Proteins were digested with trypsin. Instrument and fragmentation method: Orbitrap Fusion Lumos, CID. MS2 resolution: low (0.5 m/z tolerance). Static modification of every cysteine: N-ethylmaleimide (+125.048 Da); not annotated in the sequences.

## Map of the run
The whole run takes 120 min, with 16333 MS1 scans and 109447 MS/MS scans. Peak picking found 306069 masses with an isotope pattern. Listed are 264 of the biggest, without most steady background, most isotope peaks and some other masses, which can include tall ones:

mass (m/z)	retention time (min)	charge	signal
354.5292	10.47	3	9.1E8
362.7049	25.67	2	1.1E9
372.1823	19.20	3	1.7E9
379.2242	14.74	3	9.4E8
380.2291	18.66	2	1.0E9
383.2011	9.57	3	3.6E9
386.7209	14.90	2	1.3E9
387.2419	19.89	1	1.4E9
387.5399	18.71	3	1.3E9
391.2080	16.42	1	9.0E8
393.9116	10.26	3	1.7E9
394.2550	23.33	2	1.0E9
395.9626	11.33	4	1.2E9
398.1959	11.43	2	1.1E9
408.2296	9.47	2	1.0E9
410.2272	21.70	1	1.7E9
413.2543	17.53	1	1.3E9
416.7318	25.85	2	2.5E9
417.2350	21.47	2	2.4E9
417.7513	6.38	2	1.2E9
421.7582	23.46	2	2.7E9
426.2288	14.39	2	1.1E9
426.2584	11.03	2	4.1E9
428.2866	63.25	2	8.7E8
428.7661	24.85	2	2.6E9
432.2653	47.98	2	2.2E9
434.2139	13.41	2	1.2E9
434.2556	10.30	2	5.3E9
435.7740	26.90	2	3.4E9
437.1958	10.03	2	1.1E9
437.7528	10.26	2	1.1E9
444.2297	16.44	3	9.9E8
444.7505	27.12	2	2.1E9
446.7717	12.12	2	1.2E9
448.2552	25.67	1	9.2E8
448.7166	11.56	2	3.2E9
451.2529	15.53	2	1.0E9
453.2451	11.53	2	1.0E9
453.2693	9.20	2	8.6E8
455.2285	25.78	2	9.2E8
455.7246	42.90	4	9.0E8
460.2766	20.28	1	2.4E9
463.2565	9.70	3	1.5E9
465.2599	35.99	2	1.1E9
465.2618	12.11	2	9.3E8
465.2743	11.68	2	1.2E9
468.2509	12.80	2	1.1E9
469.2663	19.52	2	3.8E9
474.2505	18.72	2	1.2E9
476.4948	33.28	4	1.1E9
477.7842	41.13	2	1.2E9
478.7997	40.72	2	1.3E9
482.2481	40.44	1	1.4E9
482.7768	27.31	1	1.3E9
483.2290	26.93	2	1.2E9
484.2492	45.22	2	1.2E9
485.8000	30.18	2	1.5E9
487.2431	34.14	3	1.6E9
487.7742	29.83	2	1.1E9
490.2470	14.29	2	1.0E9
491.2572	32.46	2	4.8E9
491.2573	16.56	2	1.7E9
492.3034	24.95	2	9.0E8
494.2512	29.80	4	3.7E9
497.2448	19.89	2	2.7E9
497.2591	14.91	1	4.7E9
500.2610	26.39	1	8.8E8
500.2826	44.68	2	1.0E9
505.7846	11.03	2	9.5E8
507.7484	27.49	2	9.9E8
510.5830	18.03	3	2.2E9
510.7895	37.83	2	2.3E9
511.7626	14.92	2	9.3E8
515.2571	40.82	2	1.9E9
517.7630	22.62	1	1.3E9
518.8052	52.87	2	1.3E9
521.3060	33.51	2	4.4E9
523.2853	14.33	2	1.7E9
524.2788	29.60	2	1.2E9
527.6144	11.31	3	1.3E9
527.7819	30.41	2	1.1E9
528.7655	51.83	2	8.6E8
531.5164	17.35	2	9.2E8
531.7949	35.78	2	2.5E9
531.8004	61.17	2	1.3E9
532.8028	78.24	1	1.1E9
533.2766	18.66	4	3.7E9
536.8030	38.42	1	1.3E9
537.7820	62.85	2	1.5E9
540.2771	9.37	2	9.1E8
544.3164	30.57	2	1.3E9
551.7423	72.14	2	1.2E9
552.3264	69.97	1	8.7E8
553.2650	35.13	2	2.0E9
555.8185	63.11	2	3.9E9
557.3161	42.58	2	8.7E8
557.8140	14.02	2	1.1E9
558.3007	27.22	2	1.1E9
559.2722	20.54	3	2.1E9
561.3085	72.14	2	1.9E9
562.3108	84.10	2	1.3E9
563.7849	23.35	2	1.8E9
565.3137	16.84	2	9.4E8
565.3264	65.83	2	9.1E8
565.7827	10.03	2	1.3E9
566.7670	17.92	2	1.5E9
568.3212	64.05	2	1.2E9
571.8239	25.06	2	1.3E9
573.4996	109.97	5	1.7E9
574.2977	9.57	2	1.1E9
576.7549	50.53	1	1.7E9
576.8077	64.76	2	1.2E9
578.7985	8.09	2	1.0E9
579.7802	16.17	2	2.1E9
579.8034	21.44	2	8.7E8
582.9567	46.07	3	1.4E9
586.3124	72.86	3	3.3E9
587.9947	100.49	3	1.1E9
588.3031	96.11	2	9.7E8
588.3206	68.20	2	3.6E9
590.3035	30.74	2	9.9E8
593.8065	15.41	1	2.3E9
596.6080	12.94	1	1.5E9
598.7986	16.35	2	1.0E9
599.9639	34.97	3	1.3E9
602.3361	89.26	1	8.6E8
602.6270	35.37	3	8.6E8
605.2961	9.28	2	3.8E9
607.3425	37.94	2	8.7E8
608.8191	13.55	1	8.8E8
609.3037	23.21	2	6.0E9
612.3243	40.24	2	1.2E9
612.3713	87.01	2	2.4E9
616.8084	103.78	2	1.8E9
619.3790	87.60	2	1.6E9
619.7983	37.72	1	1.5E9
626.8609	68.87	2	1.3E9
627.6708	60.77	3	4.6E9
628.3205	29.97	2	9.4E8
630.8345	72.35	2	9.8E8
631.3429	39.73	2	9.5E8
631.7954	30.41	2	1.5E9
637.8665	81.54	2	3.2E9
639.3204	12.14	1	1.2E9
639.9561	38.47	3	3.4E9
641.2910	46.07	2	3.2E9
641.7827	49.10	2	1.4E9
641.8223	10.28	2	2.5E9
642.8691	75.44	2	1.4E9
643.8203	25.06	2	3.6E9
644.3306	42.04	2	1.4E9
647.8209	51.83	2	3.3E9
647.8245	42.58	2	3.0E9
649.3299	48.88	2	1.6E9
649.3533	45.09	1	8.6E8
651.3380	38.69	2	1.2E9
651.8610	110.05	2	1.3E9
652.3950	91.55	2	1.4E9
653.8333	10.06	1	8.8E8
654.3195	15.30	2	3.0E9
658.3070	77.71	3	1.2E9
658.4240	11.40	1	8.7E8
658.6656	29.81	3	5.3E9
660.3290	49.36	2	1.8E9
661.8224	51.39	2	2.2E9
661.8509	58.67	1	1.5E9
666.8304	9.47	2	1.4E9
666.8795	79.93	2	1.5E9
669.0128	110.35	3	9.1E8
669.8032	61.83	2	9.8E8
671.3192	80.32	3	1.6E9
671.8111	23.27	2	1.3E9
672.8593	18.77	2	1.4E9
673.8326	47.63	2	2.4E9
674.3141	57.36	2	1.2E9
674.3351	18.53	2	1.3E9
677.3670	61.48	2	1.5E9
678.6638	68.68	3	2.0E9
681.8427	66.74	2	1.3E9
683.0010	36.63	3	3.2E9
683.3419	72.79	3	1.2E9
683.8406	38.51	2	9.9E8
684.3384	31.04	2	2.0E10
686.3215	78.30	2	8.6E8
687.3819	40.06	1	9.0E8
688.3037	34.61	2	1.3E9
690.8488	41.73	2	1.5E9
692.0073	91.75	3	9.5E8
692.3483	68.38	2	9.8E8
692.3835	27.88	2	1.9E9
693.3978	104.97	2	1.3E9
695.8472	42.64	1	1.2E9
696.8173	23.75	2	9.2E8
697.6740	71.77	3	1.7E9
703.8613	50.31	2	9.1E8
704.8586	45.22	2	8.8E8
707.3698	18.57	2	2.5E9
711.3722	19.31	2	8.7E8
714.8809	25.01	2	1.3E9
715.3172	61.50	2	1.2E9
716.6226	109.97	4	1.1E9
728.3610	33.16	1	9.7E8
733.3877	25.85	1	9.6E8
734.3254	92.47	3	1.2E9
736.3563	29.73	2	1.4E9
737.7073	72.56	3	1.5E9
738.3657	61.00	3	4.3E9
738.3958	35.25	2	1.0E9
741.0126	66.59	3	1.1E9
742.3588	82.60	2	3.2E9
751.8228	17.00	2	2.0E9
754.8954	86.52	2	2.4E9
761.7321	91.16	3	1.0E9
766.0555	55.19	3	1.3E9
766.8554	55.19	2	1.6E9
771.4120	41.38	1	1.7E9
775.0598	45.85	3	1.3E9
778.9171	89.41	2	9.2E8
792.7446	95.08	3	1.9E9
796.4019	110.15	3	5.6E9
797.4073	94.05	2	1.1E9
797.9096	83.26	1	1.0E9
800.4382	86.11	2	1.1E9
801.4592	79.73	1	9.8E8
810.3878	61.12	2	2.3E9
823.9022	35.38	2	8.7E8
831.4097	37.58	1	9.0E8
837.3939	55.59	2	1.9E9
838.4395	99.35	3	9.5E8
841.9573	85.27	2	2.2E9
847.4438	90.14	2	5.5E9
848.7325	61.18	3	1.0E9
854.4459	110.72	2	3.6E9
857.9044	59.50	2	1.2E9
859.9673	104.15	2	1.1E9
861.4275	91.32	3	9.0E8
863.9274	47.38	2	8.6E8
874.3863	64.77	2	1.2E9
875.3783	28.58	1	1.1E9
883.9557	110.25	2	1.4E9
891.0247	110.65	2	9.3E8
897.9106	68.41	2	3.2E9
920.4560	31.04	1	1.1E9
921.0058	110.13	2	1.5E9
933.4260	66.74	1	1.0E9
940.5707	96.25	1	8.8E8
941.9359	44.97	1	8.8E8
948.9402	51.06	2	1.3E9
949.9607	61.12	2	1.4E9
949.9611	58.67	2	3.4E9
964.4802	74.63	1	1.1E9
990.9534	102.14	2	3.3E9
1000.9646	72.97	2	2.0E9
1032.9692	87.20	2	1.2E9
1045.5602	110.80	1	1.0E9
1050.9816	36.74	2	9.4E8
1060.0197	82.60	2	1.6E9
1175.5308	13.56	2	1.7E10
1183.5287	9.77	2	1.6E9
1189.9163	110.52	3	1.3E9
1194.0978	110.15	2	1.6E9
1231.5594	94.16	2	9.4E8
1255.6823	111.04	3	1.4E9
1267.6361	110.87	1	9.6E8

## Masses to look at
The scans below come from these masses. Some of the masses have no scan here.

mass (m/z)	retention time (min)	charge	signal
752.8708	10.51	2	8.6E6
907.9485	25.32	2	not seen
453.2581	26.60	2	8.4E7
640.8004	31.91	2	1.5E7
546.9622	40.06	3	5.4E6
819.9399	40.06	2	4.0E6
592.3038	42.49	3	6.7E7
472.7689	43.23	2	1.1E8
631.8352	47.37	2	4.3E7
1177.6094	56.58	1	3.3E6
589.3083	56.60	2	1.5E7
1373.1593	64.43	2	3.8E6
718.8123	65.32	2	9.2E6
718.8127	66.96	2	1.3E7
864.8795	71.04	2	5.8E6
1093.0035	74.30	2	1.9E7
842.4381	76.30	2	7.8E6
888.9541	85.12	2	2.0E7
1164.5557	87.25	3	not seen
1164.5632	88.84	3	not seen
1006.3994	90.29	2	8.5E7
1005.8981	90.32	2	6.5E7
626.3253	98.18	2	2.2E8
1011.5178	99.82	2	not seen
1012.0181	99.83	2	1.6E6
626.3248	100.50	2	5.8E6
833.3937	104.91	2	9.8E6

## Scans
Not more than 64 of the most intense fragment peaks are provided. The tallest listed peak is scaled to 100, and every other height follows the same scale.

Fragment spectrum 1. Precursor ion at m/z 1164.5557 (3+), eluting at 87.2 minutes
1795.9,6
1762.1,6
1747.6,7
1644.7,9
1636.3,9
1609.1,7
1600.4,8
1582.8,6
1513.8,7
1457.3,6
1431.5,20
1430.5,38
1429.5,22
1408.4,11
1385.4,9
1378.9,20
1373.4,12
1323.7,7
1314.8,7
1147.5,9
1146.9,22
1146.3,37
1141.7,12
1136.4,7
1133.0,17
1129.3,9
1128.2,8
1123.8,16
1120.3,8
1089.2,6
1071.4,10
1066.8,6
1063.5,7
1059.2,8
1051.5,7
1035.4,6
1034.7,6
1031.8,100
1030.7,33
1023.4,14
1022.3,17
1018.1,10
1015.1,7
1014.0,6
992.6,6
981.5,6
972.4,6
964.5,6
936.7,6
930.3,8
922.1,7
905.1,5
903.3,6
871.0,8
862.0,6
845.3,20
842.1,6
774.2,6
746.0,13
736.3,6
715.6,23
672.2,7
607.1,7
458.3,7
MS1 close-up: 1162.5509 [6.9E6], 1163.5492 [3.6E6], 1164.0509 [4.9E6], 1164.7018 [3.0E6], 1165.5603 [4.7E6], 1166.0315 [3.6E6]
Assigned peaks:
| m/z | ion |
|---|---|
| 1430.5 | y15+ |
| 1123.8 | y22++ |
| 1378.9 | y27++ |
| 736.3 | b6+ |
| 1031.8 | b18++ |
| 1323.7 | b24++ |
| 1373.4 | b25++ +V |
| 1644.7 | b31++ |
| 1314.8 | b24-H2O++ |
| 1600.4 | b30-H2O++ |
| 1431.5 | y15+ iso1 |
Call: HLN[+0.9840]IEQPQVGESWEISNVPGDESVVANGTEAGK (unlikely, 30%) or HLNIEQ[+0.9840]PQVGESWEISNVPGDESVVANGTEAGK (unlikely, 25%) or HLNIEQPQVGESWEISN[+0.9840]VPGDESVVANGTEAGK (unlikely, 15%)
The fragments leave the site open.

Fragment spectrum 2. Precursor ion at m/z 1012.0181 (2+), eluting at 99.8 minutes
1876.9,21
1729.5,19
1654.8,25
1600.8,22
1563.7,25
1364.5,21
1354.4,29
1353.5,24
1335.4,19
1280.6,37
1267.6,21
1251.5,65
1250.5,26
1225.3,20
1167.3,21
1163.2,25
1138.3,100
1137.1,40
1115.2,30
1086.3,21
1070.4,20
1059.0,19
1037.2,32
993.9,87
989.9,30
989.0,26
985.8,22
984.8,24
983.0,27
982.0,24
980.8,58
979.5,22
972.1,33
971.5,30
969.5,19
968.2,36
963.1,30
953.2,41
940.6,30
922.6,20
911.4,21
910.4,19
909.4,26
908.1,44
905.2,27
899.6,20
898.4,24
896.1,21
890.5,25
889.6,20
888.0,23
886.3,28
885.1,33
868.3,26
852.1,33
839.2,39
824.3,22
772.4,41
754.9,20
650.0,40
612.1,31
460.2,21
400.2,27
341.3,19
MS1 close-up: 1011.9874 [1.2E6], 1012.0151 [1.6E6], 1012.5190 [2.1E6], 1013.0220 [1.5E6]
Assigned peaks:
| m/z | ion |
|---|---|
| 650.0 | y5+ |
| 908.1 | y7+ +EE |
| 1137.1 | y9+ +TQ |
| 1250.5 | y10+ +L |
| 898.4 | y15++ |
| 772.4 | b7+ |
| 885.1 | b8+ +L |
| 968.2 | b9-H2O+ |
| 1225.3 | b11-H2O+ |
| 1354.4 | b12-H2O+ |
| 1086.3 | a10+ |
Call: IITDDTLLTQEELNEFK isolated at M+1 (possible, 50%) or IITDDTLLTQ[+0.9840]EELNEFK (unlikely, 10%) or IITDDTLLTQEELN[+0.9840]EFK (unlikely, 10%)
A deamidated peptide is hard to tell from a heavier isotope of the unmodified one.

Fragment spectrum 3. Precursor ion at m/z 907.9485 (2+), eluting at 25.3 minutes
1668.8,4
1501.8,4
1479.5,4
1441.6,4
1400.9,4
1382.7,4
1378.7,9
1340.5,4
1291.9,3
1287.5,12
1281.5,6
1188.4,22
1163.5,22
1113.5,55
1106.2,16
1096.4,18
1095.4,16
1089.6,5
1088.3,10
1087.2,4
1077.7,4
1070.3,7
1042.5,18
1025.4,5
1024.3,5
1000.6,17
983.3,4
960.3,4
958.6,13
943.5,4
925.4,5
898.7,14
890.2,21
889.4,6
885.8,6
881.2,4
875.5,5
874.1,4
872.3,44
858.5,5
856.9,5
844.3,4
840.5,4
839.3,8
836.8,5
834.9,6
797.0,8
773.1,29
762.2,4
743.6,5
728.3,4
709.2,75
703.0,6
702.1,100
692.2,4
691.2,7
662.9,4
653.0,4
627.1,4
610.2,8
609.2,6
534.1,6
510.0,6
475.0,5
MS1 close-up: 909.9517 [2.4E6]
Assigned peaks:
| m/z | ion |
|---|---|
| 534.1 | y5+ |
| 702.1 | y7+ +PA |
| 773.1 | y8+ +A |
| 844.3 | y9+ +A |
| 958.6 | y10+ +N |
| 1188.4 | y12+ +TE |
| 1287.5 | y13+ +V |
| 1501.8 | y15+ +TL |
| 627.1 | b7+ |
| 728.3 | b8+ +T |
| 1042.5 | b11+ +ENA |
| 1113.5 | b12+ +A |
| 1281.5 | b14+ +PA |
| 1070.3 | y11-NH3+ |
| 510.0 | b6-H2O+ |
| 609.2 | b7-H2O+ |
| 610.2 | b7-NH3+ |
| 839.3 | b9-H2O+ |
| 1024.3 | b11-H2O+ |
| 1095.4 | b12-H2O+ |
| 1096.4 | b12-NH3+ |
| 898.7 | p-H2O++ |
| 703.0 | y7+ iso1 |
Call: GANATLVTENAAPATGNDK (confident, 99%)

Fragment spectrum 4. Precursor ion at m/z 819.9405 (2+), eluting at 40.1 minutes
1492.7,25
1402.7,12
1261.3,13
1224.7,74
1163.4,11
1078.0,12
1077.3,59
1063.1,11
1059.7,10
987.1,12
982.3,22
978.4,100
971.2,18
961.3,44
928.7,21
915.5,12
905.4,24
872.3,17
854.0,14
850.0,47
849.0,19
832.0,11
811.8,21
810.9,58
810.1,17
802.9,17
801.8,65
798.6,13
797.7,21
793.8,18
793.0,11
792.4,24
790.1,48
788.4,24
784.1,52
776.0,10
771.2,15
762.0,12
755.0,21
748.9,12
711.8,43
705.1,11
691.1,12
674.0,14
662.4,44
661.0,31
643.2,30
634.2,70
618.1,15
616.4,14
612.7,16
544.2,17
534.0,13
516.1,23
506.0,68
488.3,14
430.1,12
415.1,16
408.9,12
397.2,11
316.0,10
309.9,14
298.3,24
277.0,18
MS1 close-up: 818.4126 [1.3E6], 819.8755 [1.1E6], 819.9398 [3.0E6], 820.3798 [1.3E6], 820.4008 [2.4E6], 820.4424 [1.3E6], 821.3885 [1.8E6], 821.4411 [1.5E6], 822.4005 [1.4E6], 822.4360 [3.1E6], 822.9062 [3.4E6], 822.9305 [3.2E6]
Assigned peaks:
| m/z | ion |
|---|---|
| 309.9 | y2+ +YK |
| 408.9 | y3+ +V |
| 506.0 | y4+ +P |
| 634.2 | y5+ +K |
| 850.0 | y7+ +TD |
| 978.4 | y8+ +Q |
| 1077.3 | y9+ +V |
| 1224.7 | y10+ +F |
| 612.7 | y10++ |
| 662.4 | y11++ +V |
| 711.8 | y12++ +V |
| 316.0 | b3+ +ESV |
| 415.1 | b4+ +V |
| 661.0 | b6+ +FV |
| 544.2 | b5-H2O+ |
| 643.2 | b6-H2O+ |
| 771.2 | b7-H2O+ |
| 872.3 | b8-H2O+ |
| 987.1 | b9-H2O+ |
| 534.0 | a5+ |
| 810.9 | p-H2O++ |
Call: ESVVFVQTDKPVYK (confident, 99%)

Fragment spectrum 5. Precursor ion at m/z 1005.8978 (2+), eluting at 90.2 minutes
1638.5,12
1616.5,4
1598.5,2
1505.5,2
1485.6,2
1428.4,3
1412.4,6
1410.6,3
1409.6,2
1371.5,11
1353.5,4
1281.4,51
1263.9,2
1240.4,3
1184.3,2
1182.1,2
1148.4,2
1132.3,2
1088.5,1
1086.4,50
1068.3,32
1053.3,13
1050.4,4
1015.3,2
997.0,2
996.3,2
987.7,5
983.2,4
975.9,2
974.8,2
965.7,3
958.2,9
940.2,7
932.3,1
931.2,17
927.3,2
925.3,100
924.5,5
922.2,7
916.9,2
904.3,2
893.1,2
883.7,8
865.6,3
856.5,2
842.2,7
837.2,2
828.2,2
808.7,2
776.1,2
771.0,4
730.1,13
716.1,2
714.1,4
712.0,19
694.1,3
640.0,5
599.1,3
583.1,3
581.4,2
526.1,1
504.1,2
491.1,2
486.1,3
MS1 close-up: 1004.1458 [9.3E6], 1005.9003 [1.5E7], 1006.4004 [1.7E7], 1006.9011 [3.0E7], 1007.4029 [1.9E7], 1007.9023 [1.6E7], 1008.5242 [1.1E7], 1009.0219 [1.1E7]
Assigned peaks:
| m/z | ion |
|---|---|
| 526.1 | y5+ |
| 583.1 | y6+ +G |
| 640.0 | y7+ +G |
| 771.0 | y8+ +M |
| 828.2 | y9+ +G |
| 925.3 | y10+ +P |
| 1053.3 | y12+ +GA |
| 1281.4 | y14+ +PM |
| 1412.4 | y15+ +M |
| 1638.5 | y17+ +PE |
| 883.7 | y18++ +K |
| 599.1 | b5+ |
| 730.1 | b6+ +M |
| 958.2 | b8+ +PM |
| 1015.3 | b9+ +G |
| 1086.4 | b10+ +A |
| 1240.4 | b12+ +PG |
| 1371.5 | b13+ +M |
| 1428.4 | b14+ +G |
| 1485.6 | b15+ +G |
| 1616.5 | b16+ +M |
| 931.2 | b19++ +GGM |
| 712.0 | b6-H2O+ |
| 940.2 | b8-H2O+ |
| 1068.3 | b10-H2O+ |
| 1353.5 | b13-H2O+ |
| 1410.6 | b14-H2O+ |
| 1598.5 | b16-H2O+ |
Call: EDKPEMPMGAPGMGGMGGMM (confident, 99%)

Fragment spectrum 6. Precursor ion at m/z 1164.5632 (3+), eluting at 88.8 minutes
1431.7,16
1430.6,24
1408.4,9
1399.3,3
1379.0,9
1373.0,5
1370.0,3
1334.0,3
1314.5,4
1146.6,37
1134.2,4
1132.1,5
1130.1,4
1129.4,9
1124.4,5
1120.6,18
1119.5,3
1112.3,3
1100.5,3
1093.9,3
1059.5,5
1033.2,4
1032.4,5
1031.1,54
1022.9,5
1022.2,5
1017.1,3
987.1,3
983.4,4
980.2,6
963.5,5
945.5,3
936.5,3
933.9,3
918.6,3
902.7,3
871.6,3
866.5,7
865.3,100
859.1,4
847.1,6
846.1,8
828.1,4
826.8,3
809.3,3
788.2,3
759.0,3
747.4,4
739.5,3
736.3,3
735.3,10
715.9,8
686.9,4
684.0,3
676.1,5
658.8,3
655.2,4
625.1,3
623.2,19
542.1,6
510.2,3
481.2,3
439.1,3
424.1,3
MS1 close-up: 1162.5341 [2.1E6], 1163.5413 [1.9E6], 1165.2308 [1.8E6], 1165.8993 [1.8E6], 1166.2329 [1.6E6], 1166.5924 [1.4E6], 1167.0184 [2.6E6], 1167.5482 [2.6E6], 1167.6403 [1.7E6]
Assigned peaks:
| m/z | ion |
|---|---|
| 676.1 | y7+ |
| 747.4 | y8+ +A |
| 846.1 | y9+ +V |
| 945.5 | y10+ +V |
| 1032.4 | y11+ +S |
| 1430.6 | y15+ |
| 715.9 | y15++ |
| 987.1 | y20++ |
| 1379.0 | y27++ |
| 735.3 | b6+ |
| 1059.5 | b9+ +PQV |
| 623.2 | b11++ +GE |
| 1031.1 | b18++ |
| 1408.4 | b26++ |
| 736.3 | b6+ iso1 |
| 847.1 | y9+ iso1 |
| 1033.2 | y11+ iso1 |
| 1431.7 | y15+ iso1 |
Call: HLNIEQPQVGESWEISNVPGDESVVANGTEAGK isolated at M+1 (probable, 90%)

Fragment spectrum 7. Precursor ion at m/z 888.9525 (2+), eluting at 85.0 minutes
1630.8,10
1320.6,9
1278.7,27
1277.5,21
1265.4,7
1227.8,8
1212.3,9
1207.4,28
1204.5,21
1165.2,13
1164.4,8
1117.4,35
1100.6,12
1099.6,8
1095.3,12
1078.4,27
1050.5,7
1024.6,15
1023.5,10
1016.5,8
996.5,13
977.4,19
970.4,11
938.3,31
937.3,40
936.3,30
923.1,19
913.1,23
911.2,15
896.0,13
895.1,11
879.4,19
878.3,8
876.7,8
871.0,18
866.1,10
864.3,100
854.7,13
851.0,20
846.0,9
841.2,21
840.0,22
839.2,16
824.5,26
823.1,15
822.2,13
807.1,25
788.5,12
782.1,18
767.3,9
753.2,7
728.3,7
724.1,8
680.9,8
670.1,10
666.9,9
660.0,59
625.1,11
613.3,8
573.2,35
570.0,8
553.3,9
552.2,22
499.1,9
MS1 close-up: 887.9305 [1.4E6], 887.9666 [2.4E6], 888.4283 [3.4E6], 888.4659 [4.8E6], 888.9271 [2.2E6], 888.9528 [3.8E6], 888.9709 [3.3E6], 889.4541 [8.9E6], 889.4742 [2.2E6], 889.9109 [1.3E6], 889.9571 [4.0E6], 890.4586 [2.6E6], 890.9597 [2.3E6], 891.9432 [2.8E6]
Assigned peaks:
| m/z | ion |
|---|---|
| 573.2 | y5+ |
| 660.0 | y6+ +S |
| 864.3 | y8+ +GF |
| 977.4 | y9+ +L |
| 1078.4 | y10+ +T |
| 1207.4 | y11+ +E |
| 1320.6 | y12+ +L |
| 767.3 | y14++ +VN |
| 824.5 | y15++ +N |
| 570.0 | b5+ |
| 970.4 | b9+ |
| 1117.4 | b10+ +F |
| 1204.5 | b11+ +S |
| 552.2 | b5-H2O+ |
| 1630.8 | b15+ or y15-NH3+ |
| 553.3 | b5-H2O+ iso1 |
Call: ENVNLETLGFSPETVK (confident, 99%)

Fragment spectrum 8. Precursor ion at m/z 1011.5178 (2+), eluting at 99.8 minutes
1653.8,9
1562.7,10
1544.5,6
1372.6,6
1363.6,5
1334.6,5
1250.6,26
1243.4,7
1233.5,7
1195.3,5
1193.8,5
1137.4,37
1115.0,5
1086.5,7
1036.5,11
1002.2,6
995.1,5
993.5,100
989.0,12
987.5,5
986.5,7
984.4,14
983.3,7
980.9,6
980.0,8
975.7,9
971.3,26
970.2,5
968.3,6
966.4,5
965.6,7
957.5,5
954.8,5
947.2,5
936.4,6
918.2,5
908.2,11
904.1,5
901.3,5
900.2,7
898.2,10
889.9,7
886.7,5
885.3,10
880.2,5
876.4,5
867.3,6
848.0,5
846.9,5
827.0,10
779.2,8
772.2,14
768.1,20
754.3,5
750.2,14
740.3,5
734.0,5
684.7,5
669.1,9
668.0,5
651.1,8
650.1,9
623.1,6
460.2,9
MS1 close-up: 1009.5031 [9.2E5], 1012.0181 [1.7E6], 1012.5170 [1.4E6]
Assigned peaks:
| m/z | ion |
|---|---|
| 650.1 | y5+ |
| 779.2 | y6+ +E |
| 908.2 | y7+ +E |
| 1036.5 | y8+ +Q |
| 1137.4 | y9+ +T |
| 1250.6 | y10+ +L |
| 1363.6 | y11+ +L |
| 898.2 | y15++ |
| 954.8 | y16++ +I |
| 772.2 | b7+ |
| 885.3 | b8+ +L |
| 1243.4 | b11+ +TQE |
| 1372.6 | b12+ +E |
| 1233.5 | y10-NH3+ |
| 754.3 | b7-H2O+ |
| 867.3 | b8-H2O+ |
| 968.3 | b9-H2O+ |
| 1086.5 | a10+ |
Call: IITDDTLLTQEELNEFK (confident, 99%)

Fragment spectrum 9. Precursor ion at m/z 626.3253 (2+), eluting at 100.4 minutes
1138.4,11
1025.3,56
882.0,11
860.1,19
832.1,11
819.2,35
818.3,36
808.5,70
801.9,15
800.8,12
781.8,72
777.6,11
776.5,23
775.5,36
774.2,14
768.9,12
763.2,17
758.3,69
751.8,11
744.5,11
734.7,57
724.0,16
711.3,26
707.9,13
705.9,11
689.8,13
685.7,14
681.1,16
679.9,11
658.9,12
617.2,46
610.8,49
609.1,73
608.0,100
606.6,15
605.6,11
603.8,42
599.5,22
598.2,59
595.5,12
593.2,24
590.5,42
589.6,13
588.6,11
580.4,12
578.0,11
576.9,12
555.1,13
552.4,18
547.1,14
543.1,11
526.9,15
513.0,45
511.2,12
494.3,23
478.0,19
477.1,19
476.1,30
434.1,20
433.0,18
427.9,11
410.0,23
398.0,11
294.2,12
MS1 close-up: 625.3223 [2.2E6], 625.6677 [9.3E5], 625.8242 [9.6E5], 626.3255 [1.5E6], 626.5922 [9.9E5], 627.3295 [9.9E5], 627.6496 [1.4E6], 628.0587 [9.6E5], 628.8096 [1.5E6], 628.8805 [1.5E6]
Assigned peaks:
| m/z | ion |
|---|---|
| 294.2 | y2+ +FK |
| 494.3 | y4+ +AE |
| 593.2 | y5+ +V |
| 1025.3 | y8+ +DWM |
| 513.0 | y8++ |
| 1138.4 | y9+ +I |
| 758.3 | b6+ |
| 476.1 | y4-H2O+ |
| 617.2 | p-H2O++ |
Call: IIDWMVAEFK (confident, 99%)

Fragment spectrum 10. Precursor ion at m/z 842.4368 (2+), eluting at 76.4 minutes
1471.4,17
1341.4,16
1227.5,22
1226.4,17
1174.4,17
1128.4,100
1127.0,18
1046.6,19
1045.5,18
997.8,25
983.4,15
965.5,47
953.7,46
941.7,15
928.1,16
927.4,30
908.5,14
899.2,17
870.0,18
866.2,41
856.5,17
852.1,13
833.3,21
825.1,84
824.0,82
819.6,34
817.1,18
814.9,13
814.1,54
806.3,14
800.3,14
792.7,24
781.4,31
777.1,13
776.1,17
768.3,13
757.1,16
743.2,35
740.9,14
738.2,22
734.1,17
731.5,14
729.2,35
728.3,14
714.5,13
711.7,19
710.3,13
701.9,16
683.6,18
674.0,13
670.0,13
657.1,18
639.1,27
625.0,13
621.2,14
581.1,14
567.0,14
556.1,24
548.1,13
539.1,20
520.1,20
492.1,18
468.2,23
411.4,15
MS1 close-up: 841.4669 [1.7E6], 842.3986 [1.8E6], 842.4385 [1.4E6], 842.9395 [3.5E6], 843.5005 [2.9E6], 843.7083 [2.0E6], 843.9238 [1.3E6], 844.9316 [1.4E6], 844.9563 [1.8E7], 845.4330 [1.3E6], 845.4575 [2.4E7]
Assigned peaks:
| m/z | ion |
|---|---|
| 492.1 | y4+ |
| 639.1 | y5+ +F |
| 738.2 | y6+ +V |
| 866.2 | y7+ +Q |
| 965.5 | y8+ +V |
| 1128.4 | y9+ +Y |
| 1227.5 | y10+ +V |
| 1341.4 | y11+ +N |
| 743.2 | y13++ +GS |
| 792.7 | y14++ +V |
| 556.1 | b6+ |
| 1045.5 | b10+ |
| 539.1 | b6-NH3+ |
| 800.3 | b8-H2O+ |
| 1174.4 | b11-H2O+ |
| 833.3 | p-H2O++ |
Call: VVGSNVYVQVFESTR (confident, 99%)

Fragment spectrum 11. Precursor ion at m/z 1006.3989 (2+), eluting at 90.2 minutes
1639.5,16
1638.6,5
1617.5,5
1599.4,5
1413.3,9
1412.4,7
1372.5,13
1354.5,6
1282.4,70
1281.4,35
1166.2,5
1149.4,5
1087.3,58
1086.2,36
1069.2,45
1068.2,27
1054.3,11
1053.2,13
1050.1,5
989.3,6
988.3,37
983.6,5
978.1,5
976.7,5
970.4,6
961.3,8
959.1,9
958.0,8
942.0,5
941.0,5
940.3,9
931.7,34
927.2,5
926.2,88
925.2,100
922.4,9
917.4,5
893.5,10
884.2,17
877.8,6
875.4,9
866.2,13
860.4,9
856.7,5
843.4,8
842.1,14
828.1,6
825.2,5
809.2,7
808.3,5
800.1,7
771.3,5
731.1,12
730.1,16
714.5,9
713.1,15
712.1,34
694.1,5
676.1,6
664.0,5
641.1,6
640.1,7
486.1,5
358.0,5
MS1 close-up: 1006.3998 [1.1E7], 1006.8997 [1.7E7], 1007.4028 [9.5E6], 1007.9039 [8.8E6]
Assigned peaks:
| m/z | ion |
|---|---|
| 640.1 | y7+ |
| 771.3 | y8+ +M |
| 828.1 | y9+ +G |
| 925.2 | y10+ +P |
| 1053.2 | y12+ +GA |
| 1281.4 | y14+ +PM |
| 1412.4 | y15+ +M |
| 1638.6 | y17+ +PE |
| 884.2 | y18++ +K |
| 730.1 | b6+ |
| 1086.2 | b10+ |
| 931.7 | b19++ |
| 978.1 | y11-H2O+ |
| 712.1 | b6-H2O+ |
| 809.2 | b7-H2O+ |
| 940.3 | b8-H2O+ |
| 1068.2 | b10-H2O+ |
| 1069.2 | b10-NH3+ |
| 1354.5 | b13-NH3+ |
| 1599.4 | b16-NH3+ |
| 922.4 | b19-H2O++ |
| 1054.3 | y12+ iso1 |
Call: EDKPEMPMGAPGMGGMGGMM isolated at M+1 (confident, 99%)

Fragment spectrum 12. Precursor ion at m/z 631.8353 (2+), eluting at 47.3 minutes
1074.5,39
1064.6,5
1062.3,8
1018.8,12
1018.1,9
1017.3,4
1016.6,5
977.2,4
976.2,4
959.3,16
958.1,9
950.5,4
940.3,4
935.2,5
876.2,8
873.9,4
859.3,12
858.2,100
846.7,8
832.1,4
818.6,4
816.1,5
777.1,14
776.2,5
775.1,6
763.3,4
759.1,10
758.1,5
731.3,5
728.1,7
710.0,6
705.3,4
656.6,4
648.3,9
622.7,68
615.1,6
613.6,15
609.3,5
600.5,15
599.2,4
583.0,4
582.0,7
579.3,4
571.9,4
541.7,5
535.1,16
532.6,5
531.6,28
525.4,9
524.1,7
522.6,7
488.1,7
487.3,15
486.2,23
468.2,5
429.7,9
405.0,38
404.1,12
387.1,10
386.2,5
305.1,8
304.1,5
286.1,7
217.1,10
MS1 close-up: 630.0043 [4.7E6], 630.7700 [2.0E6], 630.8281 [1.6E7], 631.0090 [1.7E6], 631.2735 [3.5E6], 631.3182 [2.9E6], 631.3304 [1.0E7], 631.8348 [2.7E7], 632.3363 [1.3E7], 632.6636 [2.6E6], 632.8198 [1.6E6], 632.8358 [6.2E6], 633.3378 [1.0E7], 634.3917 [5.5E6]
Assigned peaks:
| m/z | ion |
|---|---|
| 305.1 | y3+ +SAK |
| 404.1 | y4+ +V |
| 535.1 | y5+ +M |
| 648.3 | y6+ +I |
| 858.2 | y8+ +PI |
| 429.7 | y8++ |
| 959.3 | y9+ +T |
| 1074.5 | y10+ +D |
| 304.1 | b3+ +TSD |
| 405.0 | b4+ +T |
| 615.1 | b6+ +PI |
| 728.1 | b7+ +I |
| 386.2 | y4-H2O+ |
| 940.3 | b9-H2O+ |
| 387.1 | y4-NH3+ or b4-H2O+ |
| 622.7 | p-H2O++ |
Call: TSDTPIIMVSAK (confident, 99%)

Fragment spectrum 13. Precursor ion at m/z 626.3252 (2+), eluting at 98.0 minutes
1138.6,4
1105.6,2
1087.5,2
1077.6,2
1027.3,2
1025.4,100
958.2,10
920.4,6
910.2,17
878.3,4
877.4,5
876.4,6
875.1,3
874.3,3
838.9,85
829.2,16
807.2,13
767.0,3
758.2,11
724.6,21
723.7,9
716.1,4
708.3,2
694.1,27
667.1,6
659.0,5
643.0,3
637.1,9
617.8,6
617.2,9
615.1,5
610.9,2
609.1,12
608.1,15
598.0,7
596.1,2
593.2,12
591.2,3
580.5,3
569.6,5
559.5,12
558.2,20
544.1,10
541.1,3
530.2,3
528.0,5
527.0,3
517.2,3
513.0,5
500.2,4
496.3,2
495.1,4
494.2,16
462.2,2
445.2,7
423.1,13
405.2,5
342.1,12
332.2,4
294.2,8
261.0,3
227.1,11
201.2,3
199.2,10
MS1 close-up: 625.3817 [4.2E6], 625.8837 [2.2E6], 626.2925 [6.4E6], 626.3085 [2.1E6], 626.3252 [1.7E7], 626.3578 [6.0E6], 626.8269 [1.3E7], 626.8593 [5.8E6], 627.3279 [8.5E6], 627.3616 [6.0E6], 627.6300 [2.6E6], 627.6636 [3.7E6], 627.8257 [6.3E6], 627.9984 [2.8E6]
Same precursor as scan 9, but 2 min earlier. Recurring here: scan 9's b6+, y2+, y4+, y5+, y8+ and y9+.
Assigned peaks:
| m/z | ion |
|---|---|
| 294.2 | y2+ +FK |
| 423.1 | y3+ +E |
| 494.2 | y4+ +A |
| 593.2 | y5+ +V |
| 910.2 | y7+ +WM |
| 1025.4 | y8+ +D |
| 1138.6 | y9+ +I |
| 227.1 | b2+ +II |
| 342.1 | b3+ +D |
| 758.2 | b6+ +WMV |
| 829.2 | b7+ +A |
| 958.2 | b8+ +E |
| 1105.6 | b9+ +F |
| 405.2 | y3-H2O+ |
| 1087.5 | b9-H2O+ |
| 199.2 | a2+ |
| 500.2 | a4+ |
| 617.2 | p-H2O++ |
| 495.1 | y4+ iso1 |
Call: IIDWMVAEFK (confident, 99%)

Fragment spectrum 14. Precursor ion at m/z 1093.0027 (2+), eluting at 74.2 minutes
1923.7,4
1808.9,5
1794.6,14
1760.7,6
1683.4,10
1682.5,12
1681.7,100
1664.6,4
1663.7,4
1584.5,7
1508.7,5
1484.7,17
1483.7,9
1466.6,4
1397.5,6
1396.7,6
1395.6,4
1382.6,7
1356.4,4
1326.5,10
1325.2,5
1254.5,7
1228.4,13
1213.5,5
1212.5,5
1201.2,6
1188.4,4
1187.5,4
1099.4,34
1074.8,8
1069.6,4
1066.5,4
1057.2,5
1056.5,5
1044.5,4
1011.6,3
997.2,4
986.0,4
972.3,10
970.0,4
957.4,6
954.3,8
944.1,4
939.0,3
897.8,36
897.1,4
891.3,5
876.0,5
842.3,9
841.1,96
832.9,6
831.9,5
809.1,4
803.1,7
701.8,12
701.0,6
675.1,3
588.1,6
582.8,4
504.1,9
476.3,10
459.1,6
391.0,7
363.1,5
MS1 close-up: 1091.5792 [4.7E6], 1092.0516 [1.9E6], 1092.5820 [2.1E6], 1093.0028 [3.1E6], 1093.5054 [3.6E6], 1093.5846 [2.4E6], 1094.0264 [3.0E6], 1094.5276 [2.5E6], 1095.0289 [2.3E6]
Assigned peaks:
| m/z | ion |
|---|---|
| 588.1 | y4+ |
| 803.1 | y6+ +NT |
| 1099.4 | y9+ +PAQ |
| 1228.4 | y10+ +E |
| 1356.4 | y11+ +Q |
| 1584.5 | y12+ +C |
| 1681.7 | y13+ +P |
| 841.1 | y13++ |
| 1794.6 | y14+ +L |
| 897.8 | y14++ |
| 954.3 | y15++ +I |
| 391.0 | b4+ |
| 504.1 | b5+ +L |
| 957.4 | b8+ +PCQ |
| 1254.5 | b11+ +EPA |
| 1382.6 | b12+ +Q |
| 1760.7 | b15+ +NTY |
| 1923.7 | b16+ +Y |
| 1663.7 | y13-H2O+ |
| 1664.6 | y13-NH3+ |
| 363.1 | a4+ |
| 476.3 | a5+ |
| 1682.5 | y13+ iso1 |
Call: GGYILPCQEPAQNTYYSR (confident, 98%)

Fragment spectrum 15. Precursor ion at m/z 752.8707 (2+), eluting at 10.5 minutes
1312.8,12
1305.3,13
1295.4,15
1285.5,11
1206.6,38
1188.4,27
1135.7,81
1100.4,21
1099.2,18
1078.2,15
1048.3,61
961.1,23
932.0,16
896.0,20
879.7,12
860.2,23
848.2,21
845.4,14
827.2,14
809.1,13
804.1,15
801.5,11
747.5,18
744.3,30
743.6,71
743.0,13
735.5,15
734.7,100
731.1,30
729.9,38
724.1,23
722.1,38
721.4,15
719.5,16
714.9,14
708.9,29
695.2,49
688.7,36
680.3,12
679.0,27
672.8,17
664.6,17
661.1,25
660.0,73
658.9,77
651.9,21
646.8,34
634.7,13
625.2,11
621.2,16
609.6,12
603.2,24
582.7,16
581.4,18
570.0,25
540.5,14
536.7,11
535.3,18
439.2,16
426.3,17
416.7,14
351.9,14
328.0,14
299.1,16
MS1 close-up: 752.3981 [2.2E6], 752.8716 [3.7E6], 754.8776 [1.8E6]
Assigned peaks:
| m/z | ion |
|---|---|
| 603.2 | y5+ |
| 860.2 | y8+ +LSG |
| 961.1 | y9+ +T |
| 1048.3 | y10+ +S |
| 1135.7 | y11+ +S |
| 1206.6 | y12+ +A |
| 299.1 | b3+ +LGQ |
| 845.4 | b9+ |
| 1188.4 | y12-H2O+ |
| 351.9 | b4-H2O+ |
| 439.2 | b5-H2O+ |
| 827.2 | b9-H2O+ |
| 743.6 | p-H2O++ |
Call: LGQASSTLSGGENQR (confident, 99%)

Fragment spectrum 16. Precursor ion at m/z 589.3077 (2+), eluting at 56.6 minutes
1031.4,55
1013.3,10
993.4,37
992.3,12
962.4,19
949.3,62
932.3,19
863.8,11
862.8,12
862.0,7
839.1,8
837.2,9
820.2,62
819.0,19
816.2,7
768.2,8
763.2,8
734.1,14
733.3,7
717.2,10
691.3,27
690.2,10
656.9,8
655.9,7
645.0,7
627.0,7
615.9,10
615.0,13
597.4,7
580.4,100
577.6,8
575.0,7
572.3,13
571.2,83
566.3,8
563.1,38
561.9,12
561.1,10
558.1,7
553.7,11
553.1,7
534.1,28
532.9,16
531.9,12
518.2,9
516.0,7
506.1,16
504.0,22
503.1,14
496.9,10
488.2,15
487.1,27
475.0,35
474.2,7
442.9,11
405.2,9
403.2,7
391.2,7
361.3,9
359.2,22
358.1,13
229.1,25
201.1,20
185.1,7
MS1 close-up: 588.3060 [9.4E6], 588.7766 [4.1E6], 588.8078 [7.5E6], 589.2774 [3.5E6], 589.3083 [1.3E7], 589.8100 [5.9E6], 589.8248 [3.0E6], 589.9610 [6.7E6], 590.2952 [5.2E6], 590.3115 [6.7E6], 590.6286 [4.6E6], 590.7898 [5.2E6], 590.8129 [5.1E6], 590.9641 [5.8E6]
Assigned peaks:
| m/z | ion |
|---|---|
| 359.2 | y3+ +LVK |
| 506.1 | y4+ +F |
| 563.1 | y5+ +G |
| 691.3 | y6+ +Q |
| 820.2 | y7+ +E |
| 949.3 | y8+ +E |
| 475.0 | y8++ |
| 531.9 | y9++ +L |
| 358.1 | b3+ +DLE |
| 487.1 | b4+ +E |
| 615.0 | b5+ +Q |
| 819.0 | b7+ +GF |
| 932.3 | b8+ +L |
| 1031.4 | b9+ +V |
| 1013.3 | b9-H2O+ |
| 201.1 | a2+ |
| 229.1 | b2+ or y2-NH3+ |
| 580.4 | p-H2O++ |
Call: DLEEQGFLVK (confident, 99%)

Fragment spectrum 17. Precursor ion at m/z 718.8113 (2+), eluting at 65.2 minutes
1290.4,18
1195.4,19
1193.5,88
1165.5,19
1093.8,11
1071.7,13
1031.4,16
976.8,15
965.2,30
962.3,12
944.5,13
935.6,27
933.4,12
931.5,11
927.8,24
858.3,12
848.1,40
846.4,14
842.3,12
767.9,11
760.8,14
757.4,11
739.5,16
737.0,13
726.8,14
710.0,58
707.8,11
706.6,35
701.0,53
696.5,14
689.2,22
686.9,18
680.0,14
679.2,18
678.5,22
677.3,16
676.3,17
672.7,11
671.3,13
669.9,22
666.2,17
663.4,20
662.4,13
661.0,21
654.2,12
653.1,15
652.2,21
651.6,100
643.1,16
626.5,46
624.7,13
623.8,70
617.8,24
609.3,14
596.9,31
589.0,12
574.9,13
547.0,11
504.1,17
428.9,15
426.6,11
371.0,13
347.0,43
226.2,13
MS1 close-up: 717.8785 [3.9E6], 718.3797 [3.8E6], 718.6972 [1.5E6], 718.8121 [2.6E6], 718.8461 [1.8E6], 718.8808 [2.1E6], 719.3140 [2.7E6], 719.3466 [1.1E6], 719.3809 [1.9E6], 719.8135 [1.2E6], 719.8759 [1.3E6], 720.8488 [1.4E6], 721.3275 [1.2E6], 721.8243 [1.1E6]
Assigned peaks:
| m/z | ion |
|---|---|
| 347.0 | y3+ +SLK |
| 965.2 | y8+ |
| 1193.5 | y9+ +C |
| 1290.4 | b10+ |
| 663.4 | y6-NH3+ |
| 710.0 | p-H2O++ |
Call: NECCGGYISLK (confident, 98%)

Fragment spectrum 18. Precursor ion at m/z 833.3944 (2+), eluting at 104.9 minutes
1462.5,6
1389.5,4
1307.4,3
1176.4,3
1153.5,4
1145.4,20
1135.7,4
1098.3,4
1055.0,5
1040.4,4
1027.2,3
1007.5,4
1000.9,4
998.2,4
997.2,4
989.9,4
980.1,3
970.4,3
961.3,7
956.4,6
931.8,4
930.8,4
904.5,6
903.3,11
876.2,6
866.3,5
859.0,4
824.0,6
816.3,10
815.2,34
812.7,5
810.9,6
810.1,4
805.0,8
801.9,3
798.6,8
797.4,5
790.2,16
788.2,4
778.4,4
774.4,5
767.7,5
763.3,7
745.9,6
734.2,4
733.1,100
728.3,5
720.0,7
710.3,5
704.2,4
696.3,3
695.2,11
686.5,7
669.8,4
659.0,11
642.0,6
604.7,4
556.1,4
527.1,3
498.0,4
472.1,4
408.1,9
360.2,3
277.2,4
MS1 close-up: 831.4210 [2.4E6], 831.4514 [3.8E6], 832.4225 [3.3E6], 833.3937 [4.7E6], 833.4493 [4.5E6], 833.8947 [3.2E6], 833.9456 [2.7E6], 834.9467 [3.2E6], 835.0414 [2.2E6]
Assigned peaks:
| m/z | ion |
|---|---|
| 790.2 | y6+ |
| 903.3 | y7+ +I |
| 1145.4 | y9+ +NQ |
| 1389.5 | y11+ +MI |
| 695.2 | y11++ |
| 408.1 | b3+ +FEM |
| 763.3 | b6+ +INQ |
| 876.2 | b7+ +I |
| 1462.5 | b11+ |
| 904.5 | y7+ iso1 |
Call: FEMINQIMCLNGK (confident, 99%)

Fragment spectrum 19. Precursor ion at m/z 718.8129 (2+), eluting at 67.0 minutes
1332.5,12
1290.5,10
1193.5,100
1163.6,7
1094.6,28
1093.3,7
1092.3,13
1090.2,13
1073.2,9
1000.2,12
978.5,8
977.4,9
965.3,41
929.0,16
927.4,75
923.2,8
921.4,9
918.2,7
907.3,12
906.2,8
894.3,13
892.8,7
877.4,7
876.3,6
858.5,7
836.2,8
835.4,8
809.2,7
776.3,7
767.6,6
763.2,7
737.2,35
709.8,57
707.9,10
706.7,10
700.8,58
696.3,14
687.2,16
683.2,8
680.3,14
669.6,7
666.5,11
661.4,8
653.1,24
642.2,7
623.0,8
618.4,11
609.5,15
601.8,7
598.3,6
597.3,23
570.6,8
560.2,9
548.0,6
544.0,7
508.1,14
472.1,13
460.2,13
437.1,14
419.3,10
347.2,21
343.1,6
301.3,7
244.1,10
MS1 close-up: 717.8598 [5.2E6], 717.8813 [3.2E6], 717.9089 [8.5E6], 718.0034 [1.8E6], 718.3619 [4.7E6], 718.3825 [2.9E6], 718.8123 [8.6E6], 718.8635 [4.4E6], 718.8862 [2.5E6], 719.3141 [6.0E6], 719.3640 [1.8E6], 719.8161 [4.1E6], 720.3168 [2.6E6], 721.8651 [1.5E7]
The same precursor as scan 17, but 2 min later. The peaks in common include that scan's b10+, y3+, y8+ and y9+.
Assigned peaks:
| m/z | ion |
|---|---|
| 347.2 | y3+ +SLK |
| 460.2 | y4+ +I |
| 680.3 | y6+ +GY |
| 737.2 | y7+ +G |
| 965.3 | y8+ +C |
| 1193.5 | y9+ +C |
| 597.3 | y9++ |
| 244.1 | b2+ +NE |
| 472.1 | b3+ +C |
| 977.4 | b7+ |
| 1090.2 | b8+ +I |
| 1290.5 | b10+ +SL |
| 683.2 | b4-NH3+ |
| 1073.2 | b8-NH3+ |
| 709.8 | p-H2O++ |
Call: NECCGGYISLK (confident, 99%)

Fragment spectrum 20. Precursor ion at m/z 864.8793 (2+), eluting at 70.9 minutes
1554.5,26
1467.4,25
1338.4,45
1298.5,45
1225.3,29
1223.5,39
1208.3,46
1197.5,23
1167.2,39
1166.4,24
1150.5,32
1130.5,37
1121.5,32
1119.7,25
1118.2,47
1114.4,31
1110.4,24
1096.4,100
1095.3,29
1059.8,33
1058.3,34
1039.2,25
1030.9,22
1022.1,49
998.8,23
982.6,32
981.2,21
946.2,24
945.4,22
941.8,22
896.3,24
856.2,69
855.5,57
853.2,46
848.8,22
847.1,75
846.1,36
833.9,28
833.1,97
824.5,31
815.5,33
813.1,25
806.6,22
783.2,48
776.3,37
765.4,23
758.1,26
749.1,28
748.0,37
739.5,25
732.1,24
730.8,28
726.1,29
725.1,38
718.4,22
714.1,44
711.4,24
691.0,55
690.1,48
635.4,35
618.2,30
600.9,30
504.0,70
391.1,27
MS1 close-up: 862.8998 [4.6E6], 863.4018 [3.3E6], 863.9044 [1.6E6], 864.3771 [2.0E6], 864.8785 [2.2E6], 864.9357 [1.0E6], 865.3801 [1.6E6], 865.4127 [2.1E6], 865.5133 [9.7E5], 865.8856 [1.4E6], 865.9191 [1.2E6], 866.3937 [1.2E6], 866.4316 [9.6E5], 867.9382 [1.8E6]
Assigned peaks:
| m/z | ion |
|---|---|
| 391.1 | y3+ +ESR |
| 504.0 | y4+ +I |
| 690.1 | y5+ +W |
| 853.2 | y6+ +Y |
| 981.2 | y7+ +Q |
| 1096.4 | y8+ +N[+0.9840] |
| 1167.2 | y9+ +A |
| 1298.5 | y10+ +M |
| 714.1 | y11++ +E |
| 748.0 | b6+ |
| 1039.2 | b8+ +QY |
| 1225.3 | b9+ +W |
| 1338.4 | b10+ +I |
| 1467.4 | b11+ +E |
| 1554.5 | b12+ +S |
| 855.5 | p-H2O++ |
Call: WDEMAN[+0.9840]QYWIESR (likely, 80%) or WDEMANQ[+0.9840]YWIESR (unlikely, 10%)

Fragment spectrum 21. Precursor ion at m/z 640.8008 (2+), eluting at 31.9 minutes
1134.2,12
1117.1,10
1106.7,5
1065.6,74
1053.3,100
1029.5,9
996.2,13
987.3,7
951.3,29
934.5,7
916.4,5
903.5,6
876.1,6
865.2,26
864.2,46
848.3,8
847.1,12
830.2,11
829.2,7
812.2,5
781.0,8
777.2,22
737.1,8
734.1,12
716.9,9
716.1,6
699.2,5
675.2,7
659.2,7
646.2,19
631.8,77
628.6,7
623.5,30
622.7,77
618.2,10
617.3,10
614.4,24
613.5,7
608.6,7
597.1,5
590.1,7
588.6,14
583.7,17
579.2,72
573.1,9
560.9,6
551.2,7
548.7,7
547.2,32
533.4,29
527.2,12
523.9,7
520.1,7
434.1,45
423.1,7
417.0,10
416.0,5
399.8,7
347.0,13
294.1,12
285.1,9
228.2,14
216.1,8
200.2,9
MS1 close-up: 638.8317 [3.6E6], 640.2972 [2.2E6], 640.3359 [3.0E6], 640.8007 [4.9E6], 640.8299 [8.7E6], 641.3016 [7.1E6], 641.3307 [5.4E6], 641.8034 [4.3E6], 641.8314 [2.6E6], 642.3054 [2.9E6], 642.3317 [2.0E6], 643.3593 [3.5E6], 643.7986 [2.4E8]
Assigned peaks:
| m/z | ion |
|---|---|
| 294.1 | y2+ +FK |
| 423.1 | y3+ +E |
| 551.2 | y4+ +Q |
| 737.1 | y6+ +DA |
| 996.2 | y8+ +MQ |
| 1053.3 | y9+ +G |
| 583.7 | y10++ +L |
| 228.2 | b2+ +NL |
| 285.1 | b3+ +G |
| 416.0 | b4+ +M |
| 659.2 | b6+ +QD |
| 987.3 | b9+ +AQE |
| 1134.2 | b10+ +F |
| 200.2 | a2+ |
| 527.2 | b5-NH3+ or y9++ |
| 631.8 | p-H2O++ |
Call: NLGMQDAQEFK (confident, 99%)

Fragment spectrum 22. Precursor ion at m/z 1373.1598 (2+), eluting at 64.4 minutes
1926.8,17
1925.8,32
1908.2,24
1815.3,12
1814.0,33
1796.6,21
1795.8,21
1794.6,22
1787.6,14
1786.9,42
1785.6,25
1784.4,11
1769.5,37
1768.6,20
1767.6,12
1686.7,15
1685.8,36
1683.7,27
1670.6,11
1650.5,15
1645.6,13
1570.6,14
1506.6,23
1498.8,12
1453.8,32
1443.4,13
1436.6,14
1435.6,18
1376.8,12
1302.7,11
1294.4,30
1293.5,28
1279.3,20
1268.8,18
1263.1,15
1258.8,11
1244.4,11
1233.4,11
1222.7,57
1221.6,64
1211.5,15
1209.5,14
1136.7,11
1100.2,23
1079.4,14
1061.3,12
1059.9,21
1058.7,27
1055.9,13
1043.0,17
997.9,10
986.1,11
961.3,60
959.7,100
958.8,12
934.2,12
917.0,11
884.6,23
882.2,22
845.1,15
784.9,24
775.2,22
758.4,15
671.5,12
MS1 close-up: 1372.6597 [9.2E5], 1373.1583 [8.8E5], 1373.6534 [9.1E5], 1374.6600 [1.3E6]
Assigned peaks:
| m/z | ion |
|---|---|
| 845.1 | y9+ |
| 959.7 | y10+ +N |
| 1058.7 | y11+ +V |
| 1221.6 | y12+ +Y |
| 1683.7 | y16+ |
| 1925.8 | y18+ +IQ[+0.9840] |
| 1061.3 | b9+ |
| 1785.6 | b15+ |
| 1435.6 | b12-NH3+ |
| 1506.6 | b13-NH3+ |
| 1767.6 | b15-H2O+ |
| 1059.9 | y11+ iso1 |
| 1222.7 | y12+ iso1 |
| 1436.6 | b12-NH3+ iso1 |
| 1926.8 | y18+ iso1 |
Call: IGENYQNIQ[+0.9840]NNYAYVNANNVAAASK isolated at M+1 (unlikely, 15%) or IGENYQNIQNNYAYVNANNVAAASK isolated at M+2 (unlikely, 15%) or IGENYQN[+0.9840]IQNNYAYVNANNVAAASK isolated at M+1 (unlikely, 10%) or IGEN[+0.9840]YQNIQNNYAYVNANNVAAASK isolated at M+1 (unlikely, 10%)
A deamidated peptide is hard to tell from a heavier isotope of the unmodified one.

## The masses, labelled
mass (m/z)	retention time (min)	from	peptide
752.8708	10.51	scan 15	LGQASSTLSGGENQR
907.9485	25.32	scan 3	GANATLVTENAAPATGNDK
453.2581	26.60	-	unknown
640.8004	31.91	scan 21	NLGMQDAQEFK
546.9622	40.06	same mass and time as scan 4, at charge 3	ESVVFVQTDKPVYK
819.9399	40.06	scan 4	ESVVFVQTDKPVYK
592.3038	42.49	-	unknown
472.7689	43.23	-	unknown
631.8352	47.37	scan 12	TSDTPIIMVSAK
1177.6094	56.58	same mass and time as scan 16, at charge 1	DLEEQGFLVK
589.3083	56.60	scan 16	DLEEQGFLVK
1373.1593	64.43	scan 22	IGENYQNIQ[+0.9840]NNYAYVNANNVAAASK isolated at M+1 (only a guess)
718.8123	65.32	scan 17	NECCGGYISLK
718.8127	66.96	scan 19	NECCGGYISLK
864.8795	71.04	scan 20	WDEMAN[+0.9840]QYWIESR (uncertain)
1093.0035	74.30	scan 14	GGYILPCQEPAQNTYYSR
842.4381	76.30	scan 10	VVGSNVYVQVFESTR
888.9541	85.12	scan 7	ENVNLETLGFSPETVK
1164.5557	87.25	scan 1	HLN[+0.9840]IEQPQVGESWEISNVPGDESVVANGTEAGK (only a guess)
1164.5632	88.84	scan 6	HLNIEQPQVGESWEISNVPGDESVVANGTEAGK isolated at M+1
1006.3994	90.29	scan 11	EDKPEMPMGAPGMGGMGGMM isolated at M+1
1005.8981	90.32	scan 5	EDKPEMPMGAPGMGGMGGMM
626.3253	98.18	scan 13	IIDWMVAEFK
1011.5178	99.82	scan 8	IITDDTLLTQEELNEFK
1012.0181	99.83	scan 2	IITDDTLLTQEELNEFK isolated at M+1 (uncertain)
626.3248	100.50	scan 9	IIDWMVAEFK
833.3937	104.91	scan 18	FEMINQIMCLNGK